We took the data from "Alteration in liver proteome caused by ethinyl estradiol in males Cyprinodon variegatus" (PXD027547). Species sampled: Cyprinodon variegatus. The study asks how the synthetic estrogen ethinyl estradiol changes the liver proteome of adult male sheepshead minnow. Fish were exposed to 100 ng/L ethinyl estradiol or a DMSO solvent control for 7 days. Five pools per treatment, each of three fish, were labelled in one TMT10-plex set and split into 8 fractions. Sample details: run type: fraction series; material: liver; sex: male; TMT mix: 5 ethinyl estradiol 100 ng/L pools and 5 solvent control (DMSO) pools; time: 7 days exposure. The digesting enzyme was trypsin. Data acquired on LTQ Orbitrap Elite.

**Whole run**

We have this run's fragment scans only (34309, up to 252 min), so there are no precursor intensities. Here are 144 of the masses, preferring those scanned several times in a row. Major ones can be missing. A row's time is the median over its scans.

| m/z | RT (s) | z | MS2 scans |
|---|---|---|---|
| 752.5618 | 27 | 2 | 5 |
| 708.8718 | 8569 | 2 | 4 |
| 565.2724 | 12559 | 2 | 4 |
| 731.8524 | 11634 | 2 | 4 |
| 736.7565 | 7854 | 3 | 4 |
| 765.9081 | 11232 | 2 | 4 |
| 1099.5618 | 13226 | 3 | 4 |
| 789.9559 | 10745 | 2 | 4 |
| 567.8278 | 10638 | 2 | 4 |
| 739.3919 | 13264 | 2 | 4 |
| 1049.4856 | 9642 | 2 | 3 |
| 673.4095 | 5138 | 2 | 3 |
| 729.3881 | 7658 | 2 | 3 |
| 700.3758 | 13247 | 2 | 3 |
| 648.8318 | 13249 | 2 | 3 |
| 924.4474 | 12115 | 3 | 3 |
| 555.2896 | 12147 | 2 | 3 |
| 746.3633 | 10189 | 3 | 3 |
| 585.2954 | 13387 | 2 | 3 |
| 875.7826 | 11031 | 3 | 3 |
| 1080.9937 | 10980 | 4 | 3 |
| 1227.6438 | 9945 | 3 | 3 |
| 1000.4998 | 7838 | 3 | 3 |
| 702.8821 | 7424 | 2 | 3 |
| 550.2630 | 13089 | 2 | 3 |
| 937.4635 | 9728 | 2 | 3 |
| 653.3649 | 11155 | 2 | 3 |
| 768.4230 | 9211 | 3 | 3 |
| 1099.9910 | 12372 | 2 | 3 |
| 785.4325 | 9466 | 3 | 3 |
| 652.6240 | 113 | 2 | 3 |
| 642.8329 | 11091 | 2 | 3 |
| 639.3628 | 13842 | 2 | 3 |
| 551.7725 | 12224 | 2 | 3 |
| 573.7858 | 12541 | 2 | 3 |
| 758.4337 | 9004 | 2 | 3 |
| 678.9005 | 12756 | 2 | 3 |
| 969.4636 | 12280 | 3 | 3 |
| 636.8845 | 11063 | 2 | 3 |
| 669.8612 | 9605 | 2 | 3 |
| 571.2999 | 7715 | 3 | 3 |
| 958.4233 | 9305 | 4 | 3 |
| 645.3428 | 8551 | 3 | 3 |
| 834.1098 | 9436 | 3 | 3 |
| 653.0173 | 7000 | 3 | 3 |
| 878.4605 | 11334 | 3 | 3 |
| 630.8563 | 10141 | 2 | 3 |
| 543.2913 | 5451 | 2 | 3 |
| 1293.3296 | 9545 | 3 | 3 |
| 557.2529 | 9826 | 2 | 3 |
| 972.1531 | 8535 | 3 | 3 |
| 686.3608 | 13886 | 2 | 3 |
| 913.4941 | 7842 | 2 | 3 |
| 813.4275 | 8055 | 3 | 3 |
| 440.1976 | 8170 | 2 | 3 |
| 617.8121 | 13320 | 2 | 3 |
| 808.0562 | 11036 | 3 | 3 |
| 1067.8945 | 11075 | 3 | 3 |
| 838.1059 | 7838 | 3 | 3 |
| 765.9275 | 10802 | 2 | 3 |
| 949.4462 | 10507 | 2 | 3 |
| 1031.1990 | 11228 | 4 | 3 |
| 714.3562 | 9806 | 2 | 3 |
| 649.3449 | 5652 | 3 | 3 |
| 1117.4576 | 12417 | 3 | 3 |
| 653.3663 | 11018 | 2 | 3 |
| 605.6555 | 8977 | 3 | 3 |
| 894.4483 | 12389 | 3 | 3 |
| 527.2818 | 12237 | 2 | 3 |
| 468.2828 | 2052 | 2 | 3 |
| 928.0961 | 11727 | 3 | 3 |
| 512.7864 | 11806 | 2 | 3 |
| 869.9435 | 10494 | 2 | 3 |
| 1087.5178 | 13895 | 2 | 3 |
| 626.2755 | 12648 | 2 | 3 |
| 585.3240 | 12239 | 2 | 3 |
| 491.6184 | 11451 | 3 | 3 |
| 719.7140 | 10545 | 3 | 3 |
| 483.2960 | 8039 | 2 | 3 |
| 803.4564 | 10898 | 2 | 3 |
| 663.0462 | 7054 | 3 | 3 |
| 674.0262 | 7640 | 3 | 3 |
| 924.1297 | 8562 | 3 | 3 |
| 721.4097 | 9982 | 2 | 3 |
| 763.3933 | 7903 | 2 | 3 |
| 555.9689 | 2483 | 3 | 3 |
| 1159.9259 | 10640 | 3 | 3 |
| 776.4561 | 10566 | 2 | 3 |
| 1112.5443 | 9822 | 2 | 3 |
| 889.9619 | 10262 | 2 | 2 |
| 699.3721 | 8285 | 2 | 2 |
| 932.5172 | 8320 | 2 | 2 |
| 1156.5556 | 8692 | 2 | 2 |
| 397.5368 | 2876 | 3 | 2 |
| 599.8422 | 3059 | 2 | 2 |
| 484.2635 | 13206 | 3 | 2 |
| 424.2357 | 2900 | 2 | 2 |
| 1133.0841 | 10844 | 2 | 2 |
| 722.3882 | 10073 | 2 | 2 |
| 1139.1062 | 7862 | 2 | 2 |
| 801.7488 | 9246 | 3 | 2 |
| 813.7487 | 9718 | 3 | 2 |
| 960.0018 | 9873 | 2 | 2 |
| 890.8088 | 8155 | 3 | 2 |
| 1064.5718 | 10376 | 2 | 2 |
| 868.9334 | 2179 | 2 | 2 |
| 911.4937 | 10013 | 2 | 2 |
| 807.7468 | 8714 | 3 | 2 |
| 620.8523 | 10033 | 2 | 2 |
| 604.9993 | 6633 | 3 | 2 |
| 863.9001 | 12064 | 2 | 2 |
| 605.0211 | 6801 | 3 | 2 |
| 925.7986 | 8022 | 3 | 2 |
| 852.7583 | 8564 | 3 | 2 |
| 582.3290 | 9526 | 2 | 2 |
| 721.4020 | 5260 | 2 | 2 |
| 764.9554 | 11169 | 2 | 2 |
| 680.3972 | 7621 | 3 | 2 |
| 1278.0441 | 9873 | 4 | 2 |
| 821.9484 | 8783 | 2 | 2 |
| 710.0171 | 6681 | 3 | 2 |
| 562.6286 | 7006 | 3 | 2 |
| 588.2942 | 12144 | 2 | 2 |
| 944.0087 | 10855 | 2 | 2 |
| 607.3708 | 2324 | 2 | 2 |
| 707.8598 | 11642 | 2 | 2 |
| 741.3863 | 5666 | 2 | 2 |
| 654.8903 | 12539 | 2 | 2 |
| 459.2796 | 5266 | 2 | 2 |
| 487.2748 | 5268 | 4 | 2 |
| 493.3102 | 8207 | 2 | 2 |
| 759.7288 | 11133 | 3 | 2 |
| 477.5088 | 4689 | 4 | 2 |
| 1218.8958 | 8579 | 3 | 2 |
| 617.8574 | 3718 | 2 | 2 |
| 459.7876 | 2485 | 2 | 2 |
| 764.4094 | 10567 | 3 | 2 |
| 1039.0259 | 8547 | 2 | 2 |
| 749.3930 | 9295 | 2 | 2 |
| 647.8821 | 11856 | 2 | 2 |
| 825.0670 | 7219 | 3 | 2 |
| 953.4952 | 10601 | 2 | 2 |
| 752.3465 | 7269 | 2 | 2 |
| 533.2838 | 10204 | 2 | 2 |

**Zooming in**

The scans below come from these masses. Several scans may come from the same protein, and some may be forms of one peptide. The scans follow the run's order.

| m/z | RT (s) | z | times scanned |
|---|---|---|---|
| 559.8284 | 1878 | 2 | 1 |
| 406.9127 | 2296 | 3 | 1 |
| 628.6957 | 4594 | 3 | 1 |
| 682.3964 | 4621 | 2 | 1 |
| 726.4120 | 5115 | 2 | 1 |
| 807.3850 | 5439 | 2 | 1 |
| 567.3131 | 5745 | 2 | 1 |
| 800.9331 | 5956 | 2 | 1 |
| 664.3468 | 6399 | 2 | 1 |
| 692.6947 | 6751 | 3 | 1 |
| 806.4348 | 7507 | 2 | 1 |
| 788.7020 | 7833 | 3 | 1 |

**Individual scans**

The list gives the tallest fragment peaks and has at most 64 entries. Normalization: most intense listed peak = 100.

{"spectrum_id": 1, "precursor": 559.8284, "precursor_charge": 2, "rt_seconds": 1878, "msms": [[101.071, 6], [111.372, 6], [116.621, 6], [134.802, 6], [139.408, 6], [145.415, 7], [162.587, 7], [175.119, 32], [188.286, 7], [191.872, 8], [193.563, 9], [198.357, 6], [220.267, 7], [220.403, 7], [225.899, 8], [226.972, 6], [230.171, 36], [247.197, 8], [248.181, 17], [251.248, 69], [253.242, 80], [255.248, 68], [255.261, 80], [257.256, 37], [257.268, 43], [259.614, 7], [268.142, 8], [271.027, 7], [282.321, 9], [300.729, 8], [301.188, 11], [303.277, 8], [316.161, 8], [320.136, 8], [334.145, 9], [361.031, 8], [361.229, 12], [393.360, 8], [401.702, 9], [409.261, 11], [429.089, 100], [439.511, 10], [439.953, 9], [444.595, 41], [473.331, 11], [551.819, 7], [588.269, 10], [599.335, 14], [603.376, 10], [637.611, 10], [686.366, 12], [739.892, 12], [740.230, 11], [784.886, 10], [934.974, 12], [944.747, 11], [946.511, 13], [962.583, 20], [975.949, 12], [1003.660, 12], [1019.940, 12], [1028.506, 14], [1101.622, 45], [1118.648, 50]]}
Best match: none found

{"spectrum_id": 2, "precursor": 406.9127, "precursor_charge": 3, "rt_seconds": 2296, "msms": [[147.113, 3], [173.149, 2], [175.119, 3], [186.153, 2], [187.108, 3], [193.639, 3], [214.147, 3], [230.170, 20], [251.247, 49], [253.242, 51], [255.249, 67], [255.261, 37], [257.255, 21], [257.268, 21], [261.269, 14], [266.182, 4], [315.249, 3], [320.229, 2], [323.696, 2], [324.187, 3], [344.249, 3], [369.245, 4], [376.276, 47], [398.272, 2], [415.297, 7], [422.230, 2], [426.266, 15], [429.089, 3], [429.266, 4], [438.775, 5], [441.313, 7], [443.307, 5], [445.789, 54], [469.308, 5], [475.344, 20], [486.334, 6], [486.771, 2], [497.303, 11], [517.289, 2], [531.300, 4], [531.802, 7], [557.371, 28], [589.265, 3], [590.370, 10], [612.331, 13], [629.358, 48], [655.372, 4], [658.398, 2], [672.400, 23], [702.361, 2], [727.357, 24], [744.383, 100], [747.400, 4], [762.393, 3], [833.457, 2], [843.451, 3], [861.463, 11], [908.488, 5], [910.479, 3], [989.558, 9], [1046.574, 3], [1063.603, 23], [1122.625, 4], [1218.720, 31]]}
Best match: [TMT6plex]-RGADDVK[TMT6plex], strong
Protein: Hydroxy-delta-5-steroid dehydrogenase, 3 beta- and steroid delta-isomerase (A0A3Q2E282)
Matched peaks: 193.639 [b1^2+], 230.170 [cleaved tag], 376.276 [y1], 415.297 [a2], 422.230 [b6^2+], 426.266 [b2-17], 475.344 [y2], 486.334 [a3], 497.303 [b3-17], 590.370 [y3], 612.331 [b4-17], 629.358 [b4], 727.357 [b5-17], 744.383 [b5], 833.457 [y6], 843.451 [b6], 1218.720 [precursor]

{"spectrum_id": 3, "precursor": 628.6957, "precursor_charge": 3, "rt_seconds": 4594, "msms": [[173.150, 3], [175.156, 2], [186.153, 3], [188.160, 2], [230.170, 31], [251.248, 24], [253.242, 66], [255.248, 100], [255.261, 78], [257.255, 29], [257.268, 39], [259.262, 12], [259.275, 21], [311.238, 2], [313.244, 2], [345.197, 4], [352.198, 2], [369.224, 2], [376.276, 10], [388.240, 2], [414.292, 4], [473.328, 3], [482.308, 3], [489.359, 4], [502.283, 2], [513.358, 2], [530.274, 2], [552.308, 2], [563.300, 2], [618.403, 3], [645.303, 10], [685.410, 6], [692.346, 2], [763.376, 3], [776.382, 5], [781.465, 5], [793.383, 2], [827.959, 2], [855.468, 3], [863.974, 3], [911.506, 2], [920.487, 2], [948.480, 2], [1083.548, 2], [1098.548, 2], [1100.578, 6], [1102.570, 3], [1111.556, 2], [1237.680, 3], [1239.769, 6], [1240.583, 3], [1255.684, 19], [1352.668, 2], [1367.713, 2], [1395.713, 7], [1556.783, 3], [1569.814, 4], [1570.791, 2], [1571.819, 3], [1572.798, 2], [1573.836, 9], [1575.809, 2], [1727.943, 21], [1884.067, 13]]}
Best match: [TMT6plex]-GNEDTK[TMT6plex]YEIK[TMT6plex], strong
Protein: Hydroxy-delta-5-steroid dehydrogenase, 3 beta- and steroid delta-isomerase (A0A3Q2E282)
Matched peaks: 230.170 [cleaved tag], 376.276 [y1], 489.359 [y2], 502.283 [a3], 530.274 [b3], 552.308 [b6^2+], 618.403 [y3], 645.303 [b4], 781.465 [y4], 1239.769 [y6], 1367.713 [a8], 1395.713 [b8], 1884.067 [precursor]

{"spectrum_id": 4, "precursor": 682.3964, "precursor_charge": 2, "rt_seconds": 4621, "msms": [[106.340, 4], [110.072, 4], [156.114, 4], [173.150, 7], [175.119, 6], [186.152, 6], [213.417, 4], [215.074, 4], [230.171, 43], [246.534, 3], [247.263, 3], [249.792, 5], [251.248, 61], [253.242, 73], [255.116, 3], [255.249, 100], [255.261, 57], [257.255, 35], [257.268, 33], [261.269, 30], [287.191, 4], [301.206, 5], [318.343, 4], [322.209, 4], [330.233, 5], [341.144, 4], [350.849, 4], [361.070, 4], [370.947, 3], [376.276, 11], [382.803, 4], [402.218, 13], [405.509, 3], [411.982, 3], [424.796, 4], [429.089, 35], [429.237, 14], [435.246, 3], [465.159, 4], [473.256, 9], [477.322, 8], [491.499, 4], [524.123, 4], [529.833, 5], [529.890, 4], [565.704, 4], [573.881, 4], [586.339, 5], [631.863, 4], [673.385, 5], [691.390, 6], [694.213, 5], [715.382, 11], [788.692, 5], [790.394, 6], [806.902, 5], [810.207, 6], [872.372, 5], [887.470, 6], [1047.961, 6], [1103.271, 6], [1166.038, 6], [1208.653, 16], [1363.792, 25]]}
Best match: [TMT6plex]-GDALETATK[TMT6plex], strong
Protein: Plexin b2a, tandem duplicate 1 (A0A3Q2FL82)
Matched peaks: 230.171 [cleaved tag], 287.191 [b1], 376.276 [y1], 402.218 [b2], 473.256 [b3], 477.322 [y2], 586.339 [b4], 673.385 [precursor-18^2+], 715.382 [b5], 887.470 [b7]

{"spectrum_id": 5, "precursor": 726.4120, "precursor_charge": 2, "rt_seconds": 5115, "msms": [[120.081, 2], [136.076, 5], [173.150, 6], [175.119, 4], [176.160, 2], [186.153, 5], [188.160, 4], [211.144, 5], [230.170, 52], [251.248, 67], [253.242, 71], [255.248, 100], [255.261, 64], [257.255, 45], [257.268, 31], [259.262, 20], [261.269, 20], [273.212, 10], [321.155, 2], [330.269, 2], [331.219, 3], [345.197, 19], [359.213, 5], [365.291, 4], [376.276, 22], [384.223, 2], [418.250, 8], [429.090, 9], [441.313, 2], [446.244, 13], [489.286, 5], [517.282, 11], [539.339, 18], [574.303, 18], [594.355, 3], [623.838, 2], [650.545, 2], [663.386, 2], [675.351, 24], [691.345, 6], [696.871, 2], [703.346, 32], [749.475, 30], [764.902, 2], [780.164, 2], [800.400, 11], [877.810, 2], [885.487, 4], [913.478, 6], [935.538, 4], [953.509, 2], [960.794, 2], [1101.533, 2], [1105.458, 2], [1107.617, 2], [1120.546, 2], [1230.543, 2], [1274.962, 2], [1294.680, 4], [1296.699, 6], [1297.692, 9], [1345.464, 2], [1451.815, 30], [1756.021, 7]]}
Best match: [TMT6plex]-DTAGEPLYK[TMT6plex], very strong
Protein: Plexin b2a, tandem duplicate 1 (A0A3Q2FL82)
Matched peaks: 136.076 [immonium Y], 230.170 [cleaved tag], 345.197 [b1], 376.276 [y1], 418.250 [a2], 446.244 [b2], 489.286 [a3], 517.282 [b3], 539.339 [y2], 574.303 [b4], 675.351 [a5], 703.346 [b5], 749.475 [y4], 800.400 [b6], 885.487 [a7], 913.478 [b7], 935.538 [y6], 1107.617 [y8], 1451.815 [precursor]

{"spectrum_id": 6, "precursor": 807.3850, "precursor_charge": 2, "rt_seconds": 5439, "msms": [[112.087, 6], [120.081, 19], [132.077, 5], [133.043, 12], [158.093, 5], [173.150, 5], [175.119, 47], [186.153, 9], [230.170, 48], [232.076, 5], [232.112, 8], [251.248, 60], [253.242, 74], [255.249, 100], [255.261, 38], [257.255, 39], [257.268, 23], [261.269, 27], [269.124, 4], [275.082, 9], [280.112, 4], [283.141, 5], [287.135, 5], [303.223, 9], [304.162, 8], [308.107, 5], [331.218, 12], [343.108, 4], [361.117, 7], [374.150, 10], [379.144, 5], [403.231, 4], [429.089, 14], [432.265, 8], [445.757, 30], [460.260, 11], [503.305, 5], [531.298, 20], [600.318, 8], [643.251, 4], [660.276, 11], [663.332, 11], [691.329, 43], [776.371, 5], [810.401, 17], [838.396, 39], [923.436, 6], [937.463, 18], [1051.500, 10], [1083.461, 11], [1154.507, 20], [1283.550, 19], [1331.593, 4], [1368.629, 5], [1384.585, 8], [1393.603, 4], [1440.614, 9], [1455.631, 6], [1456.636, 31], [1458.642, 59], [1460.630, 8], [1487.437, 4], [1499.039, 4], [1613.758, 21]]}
Best match: [TMT6plex]-TEAC[Carbamidomethyl]FVNC[Carbamidomethyl]VER, very strong
Protein: Mitochondrial import inner membrane translocase subunit (A0A3Q2CEH7)
Matched peaks: 112.087 [immonium R-17], 120.081 [immonium F], 133.043 [immonium C(cam)], 158.093 [y1-17], 175.119 [y1], 230.170 [cleaved tag], 287.135 [y2-17], 303.223 [a1], 304.162 [y2], 331.218 [b1], 343.108 [internal EAC[Carbamidomethyl]-18], 361.117 [internal EAC[Carbamidomethyl]], 374.150 [internal VNC[Carbamidomethyl]], 379.144 [internal AC[Carbamidomethyl]F], 403.231 [y3], 432.265 [a2], 460.260 [b2], 503.305 [a3], 531.298 [b3], 660.276 [y5-17], 663.332 [a4], 691.329 [b4], 776.371 [y6], 810.401 [a5], 838.396 [b5], 923.436 [y7], 937.463 [b6], 1051.500 [b7], 1083.461 [y8], 1154.507 [y9], 1283.550 [y10], 1613.758 [precursor]

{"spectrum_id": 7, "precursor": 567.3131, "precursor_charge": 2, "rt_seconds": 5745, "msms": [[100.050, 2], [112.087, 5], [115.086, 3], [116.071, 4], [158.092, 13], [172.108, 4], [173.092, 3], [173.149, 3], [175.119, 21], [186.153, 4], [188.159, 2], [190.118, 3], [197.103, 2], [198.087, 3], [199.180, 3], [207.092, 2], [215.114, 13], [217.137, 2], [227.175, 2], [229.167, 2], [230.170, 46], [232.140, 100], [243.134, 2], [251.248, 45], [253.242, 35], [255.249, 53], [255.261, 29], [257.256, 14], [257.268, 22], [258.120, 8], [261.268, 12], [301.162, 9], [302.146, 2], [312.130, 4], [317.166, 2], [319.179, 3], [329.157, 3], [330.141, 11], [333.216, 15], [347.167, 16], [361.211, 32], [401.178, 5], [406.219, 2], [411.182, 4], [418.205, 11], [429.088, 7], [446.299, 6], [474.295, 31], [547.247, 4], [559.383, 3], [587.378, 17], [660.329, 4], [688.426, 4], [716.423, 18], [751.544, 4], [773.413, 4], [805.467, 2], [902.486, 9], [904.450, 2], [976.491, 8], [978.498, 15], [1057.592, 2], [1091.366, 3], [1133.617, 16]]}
Best match: [TMT6plex]-MILEAN[Deamidated]GR, very strong
Protein: Hydroxy-delta-5-steroid dehydrogenase, 3 beta- and steroid delta-isomerase (A0A3Q2E282)
Matched peaks: 112.087 [immonium R-17], 158.092 [y1-17], 175.119 [y1], 199.180 [internal IL-28], 215.114 [y2-17], 227.175 [internal IL], 230.170 [cleaved tag], 232.140 [y2], 243.134 [internal LE], 329.157 [y3-18], 330.141 [y3-17], 333.216 [a1], 347.167 [y3], 361.211 [b1], 401.178 [y4-17], 418.205 [y4], 446.299 [a2], 474.295 [b2], 547.247 [y5], 559.383 [a3], 587.378 [b3], 660.329 [y6], 688.426 [a4], 716.423 [b4], 773.413 [y7], 902.486 [b6], 1133.617 [precursor]

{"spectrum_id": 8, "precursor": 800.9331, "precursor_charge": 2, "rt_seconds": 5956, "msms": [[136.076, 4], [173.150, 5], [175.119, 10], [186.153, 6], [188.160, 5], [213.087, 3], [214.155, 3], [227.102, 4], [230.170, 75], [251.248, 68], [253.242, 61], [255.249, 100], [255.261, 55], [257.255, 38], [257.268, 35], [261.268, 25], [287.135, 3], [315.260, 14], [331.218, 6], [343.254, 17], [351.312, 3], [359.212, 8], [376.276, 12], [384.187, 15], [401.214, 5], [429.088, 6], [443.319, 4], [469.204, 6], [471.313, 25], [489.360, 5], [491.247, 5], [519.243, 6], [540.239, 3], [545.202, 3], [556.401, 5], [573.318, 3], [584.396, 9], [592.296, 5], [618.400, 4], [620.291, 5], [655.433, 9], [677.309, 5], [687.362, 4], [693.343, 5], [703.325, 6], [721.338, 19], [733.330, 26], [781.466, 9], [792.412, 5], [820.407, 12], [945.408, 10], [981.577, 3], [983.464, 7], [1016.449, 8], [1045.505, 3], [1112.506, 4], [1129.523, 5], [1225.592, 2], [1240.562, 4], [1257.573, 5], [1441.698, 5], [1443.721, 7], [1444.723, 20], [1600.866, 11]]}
Best match: [TMT6plex]-EC[Carbamidomethyl]TTVYELK[TMT6plex], strong
Protein: Elongin-B (A0A3Q2CGI2)
Matched peaks: 136.076 [immonium Y], 230.170 [cleaved tag], 331.218 [a1], 359.212 [b1], 376.276 [y1], 489.360 [y2], 491.247 [a2], 519.243 [b2], 592.296 [a3], 618.400 [y3], 620.291 [b3], 693.343 [a4], 703.325 [b4-18], 721.338 [b4], 781.466 [y4], 792.412 [a5], 820.407 [b5], 981.577 [y6], 983.464 [b6], 1112.506 [b7], 1225.592 [b8], 1600.866 [precursor]
Probably co-isolated: [TMT6plex]-IQIAPDSGGMPER (2+, m/z 800.42): 175.119 [y1], 401.214 [y3], 471.313 [b2], 584.396 [b3], 655.433 [b4], 733.330 [y7], 945.408 [y9], 1016.449 [y10], 1129.523 [y11]

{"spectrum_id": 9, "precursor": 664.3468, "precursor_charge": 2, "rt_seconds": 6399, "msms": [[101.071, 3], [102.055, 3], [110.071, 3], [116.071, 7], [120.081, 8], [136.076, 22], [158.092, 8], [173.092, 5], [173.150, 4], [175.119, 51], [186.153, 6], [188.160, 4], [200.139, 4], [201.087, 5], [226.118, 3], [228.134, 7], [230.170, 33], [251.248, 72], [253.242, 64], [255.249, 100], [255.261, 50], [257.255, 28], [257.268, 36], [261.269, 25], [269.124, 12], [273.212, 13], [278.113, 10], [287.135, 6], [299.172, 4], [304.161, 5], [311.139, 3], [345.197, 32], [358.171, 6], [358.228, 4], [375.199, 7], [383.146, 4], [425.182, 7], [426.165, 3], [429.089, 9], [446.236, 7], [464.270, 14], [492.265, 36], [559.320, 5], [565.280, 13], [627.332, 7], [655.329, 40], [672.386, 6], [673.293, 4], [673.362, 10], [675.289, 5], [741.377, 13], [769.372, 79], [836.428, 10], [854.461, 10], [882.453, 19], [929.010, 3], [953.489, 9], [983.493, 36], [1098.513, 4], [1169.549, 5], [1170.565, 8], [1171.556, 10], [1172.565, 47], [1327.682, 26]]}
Best match: [TMT6plex]-DFYNLAAER, very strong
Protein: Hydroxy-delta-5-steroid dehydrogenase, 3 beta- and steroid delta-isomerase (A0A3Q2E282)
Matched peaks: 102.055 [immonium E], 120.081 [immonium F], 136.076 [immonium Y], 158.092 [y1-17], 175.119 [y1], 230.170 [cleaved tag], 287.135 [y2-17], 299.172 [internal NLA], 304.161 [y2], 345.197 [b1], 358.171 [y3-17], 375.199 [y3], 425.182 [internal FYN], 446.236 [y4], 464.270 [a2], 492.265 [b2], 559.320 [y5], 627.332 [a3], 655.329 [b3], 673.362 [y6], 741.377 [a4], 769.372 [b4], 836.428 [y7], 854.461 [a5], 882.453 [b5], 953.489 [b6], 983.493 [y8], 1327.682 [precursor]

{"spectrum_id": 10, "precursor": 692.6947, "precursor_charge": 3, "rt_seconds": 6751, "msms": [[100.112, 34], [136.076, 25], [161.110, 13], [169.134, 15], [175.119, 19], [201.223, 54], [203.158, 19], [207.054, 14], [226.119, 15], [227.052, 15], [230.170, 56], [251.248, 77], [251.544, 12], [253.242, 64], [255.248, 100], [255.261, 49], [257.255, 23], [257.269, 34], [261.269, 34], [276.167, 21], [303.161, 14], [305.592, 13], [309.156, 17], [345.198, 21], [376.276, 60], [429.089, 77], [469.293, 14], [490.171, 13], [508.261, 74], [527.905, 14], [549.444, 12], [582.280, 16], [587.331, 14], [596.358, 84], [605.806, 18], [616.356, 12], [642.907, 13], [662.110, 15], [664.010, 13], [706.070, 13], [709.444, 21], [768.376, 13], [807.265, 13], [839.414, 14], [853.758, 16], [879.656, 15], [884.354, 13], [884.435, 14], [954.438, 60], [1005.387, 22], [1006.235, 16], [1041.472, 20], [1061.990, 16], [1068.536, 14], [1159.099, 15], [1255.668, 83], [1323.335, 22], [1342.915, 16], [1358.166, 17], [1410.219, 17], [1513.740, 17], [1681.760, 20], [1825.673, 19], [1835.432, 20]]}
Best match: [TMT6plex]-DYPYADSPQTIGYK[TMT6plex], very strong
Protein: Protein-L-isoaspartate O-methyltransferase (A0A3Q2E0W0)
Matched peaks: 136.076 [immonium Y], 230.170 [cleaved tag], 345.198 [b1], 376.276 [y1], 508.261 [b2], 596.358 [y3], 709.444 [y4], 768.376 [b4], 839.414 [b5], 954.438 [b6], 1041.472 [b7]

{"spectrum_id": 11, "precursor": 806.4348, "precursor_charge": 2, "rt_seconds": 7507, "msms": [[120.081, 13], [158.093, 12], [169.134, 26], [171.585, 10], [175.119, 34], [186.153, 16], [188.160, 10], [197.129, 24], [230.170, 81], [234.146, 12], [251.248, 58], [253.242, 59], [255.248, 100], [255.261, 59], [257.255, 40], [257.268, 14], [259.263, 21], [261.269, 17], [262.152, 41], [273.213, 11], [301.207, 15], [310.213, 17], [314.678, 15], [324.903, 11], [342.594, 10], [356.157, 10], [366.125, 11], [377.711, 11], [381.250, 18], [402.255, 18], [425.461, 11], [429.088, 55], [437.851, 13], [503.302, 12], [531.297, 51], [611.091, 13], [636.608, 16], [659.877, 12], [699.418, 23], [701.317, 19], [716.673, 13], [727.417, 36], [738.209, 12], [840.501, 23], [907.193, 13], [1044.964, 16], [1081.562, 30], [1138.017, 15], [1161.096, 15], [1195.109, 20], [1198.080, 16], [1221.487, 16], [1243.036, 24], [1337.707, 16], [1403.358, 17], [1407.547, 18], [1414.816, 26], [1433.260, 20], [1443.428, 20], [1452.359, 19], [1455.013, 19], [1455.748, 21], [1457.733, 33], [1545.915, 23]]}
Best match: [TMT6plex]-ATEPVIAFYESR, very strong
Protein: Adenylate kinase isoenzyme 1 (AK1, A0A3Q2EBU4)
Matched peaks: 120.081 [immonium F], 158.093 [y1-17], 175.119 [y1], 230.170 [cleaved tag], 262.152 [y2], 273.213 [a1], 301.207 [b1], 310.213 [internal PVI], 381.250 [internal PVIA], 402.255 [b2], 503.302 [a3], 531.297 [b3], 699.418 [a5], 701.317 [y5], 727.417 [b5], 840.501 [b6], 1081.562 [y9]

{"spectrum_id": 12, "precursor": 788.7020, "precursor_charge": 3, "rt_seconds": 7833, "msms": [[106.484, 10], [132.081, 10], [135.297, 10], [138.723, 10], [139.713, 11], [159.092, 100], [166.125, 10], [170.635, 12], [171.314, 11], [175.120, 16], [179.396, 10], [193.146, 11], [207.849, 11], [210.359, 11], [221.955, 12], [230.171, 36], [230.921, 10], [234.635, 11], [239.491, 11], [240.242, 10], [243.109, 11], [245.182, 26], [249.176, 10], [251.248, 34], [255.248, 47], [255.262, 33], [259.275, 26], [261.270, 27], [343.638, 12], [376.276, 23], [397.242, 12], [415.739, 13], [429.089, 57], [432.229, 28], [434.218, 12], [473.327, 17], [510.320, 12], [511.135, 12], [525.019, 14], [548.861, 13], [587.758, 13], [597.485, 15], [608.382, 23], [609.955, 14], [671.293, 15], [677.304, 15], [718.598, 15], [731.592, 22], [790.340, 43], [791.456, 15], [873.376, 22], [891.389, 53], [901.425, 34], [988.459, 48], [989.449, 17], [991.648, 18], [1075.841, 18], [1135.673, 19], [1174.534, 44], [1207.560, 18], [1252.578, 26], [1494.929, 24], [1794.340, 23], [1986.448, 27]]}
Best match: [TMT6plex]-SDEDNTWLWSPNQQC[Carbamidomethyl]VR, very strong
Protein: Plexin b2a, tandem duplicate 1 (A0A3Q2FL82)
Matched peaks: 159.092 [immonium W], 175.120 [y1], 230.171 [cleaved tag], 432.229 [b2], 434.218 [y3], 790.340 [b5], 873.376 [b6-18], 891.389 [b6], 901.425 [y7], 988.459 [y8], 1174.534 [y9]

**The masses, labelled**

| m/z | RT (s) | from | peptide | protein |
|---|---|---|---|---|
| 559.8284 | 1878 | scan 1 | no label | - |
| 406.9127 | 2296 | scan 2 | [TMT6plex]-RGADDVK[TMT6plex] | Hydroxy-delta-5-steroid dehydrogenase, 3 beta- and steroid delta-isomerase (A0A3Q2E282) |
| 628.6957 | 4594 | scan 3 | [TMT6plex]-GNEDTK[TMT6plex]YEIK[TMT6plex] | Hydroxy-delta-5-steroid dehydrogenase, 3 beta- and steroid delta-isomerase (A0A3Q2E282) |
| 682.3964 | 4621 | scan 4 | [TMT6plex]-GDALETATK[TMT6plex] | Plexin b2a, tandem duplicate 1 (A0A3Q2FL82) |
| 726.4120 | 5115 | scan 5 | [TMT6plex]-DTAGEPLYK[TMT6plex] | Plexin b2a, tandem duplicate 1 (A0A3Q2FL82) |
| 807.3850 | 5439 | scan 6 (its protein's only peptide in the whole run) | [TMT6plex]-TEAC[Carbamidomethyl]FVNC[Carbamidomethyl]VER | Mitochondrial import inner membrane translocase subunit (A0A3Q2CEH7) (rests on one peptide) |
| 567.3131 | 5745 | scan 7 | [TMT6plex]-MILEAN[Deamidated]GR | Hydroxy-delta-5-steroid dehydrogenase, 3 beta- and steroid delta-isomerase (A0A3Q2E282) |
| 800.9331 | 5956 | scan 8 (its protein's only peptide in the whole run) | [TMT6plex]-EC[Carbamidomethyl]TTVYELK[TMT6plex] | Elongin-B (A0A3Q2CGI2) (rests on one peptide) |
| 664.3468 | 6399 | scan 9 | [TMT6plex]-DFYNLAAER | Hydroxy-delta-5-steroid dehydrogenase, 3 beta- and steroid delta-isomerase (A0A3Q2E282) |
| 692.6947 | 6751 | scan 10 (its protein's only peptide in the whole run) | [TMT6plex]-DYPYADSPQTIGYK[TMT6plex] | Protein-L-isoaspartate O-methyltransferase (A0A3Q2E0W0) (rests on one peptide) |
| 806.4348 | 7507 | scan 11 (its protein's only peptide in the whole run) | [TMT6plex]-ATEPVIAFYESR | AK1 (rests on one peptide) |
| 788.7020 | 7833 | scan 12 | [TMT6plex]-SDEDNTWLWSPNQQC[Carbamidomethyl]VR | Plexin b2a, tandem duplicate 1 (A0A3Q2FL82) |

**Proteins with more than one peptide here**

- Scans 2, 3, 7 and 9: 4 peptides of Hydroxy-delta-5-steroid dehydrogenase, 3 beta- and steroid delta-isomerase (A0A3Q2E282). These scans cover residues 52-58, 144-153, 168-175 and 203-211 of its 366 residues.
- Scans 4, 5 and 12: 3 peptides of Plexin b2a, tandem duplicate 1 (A0A3Q2FL82). These scans cover residues 437-453, 866-874 and 1352-1360 of its 1750 residues.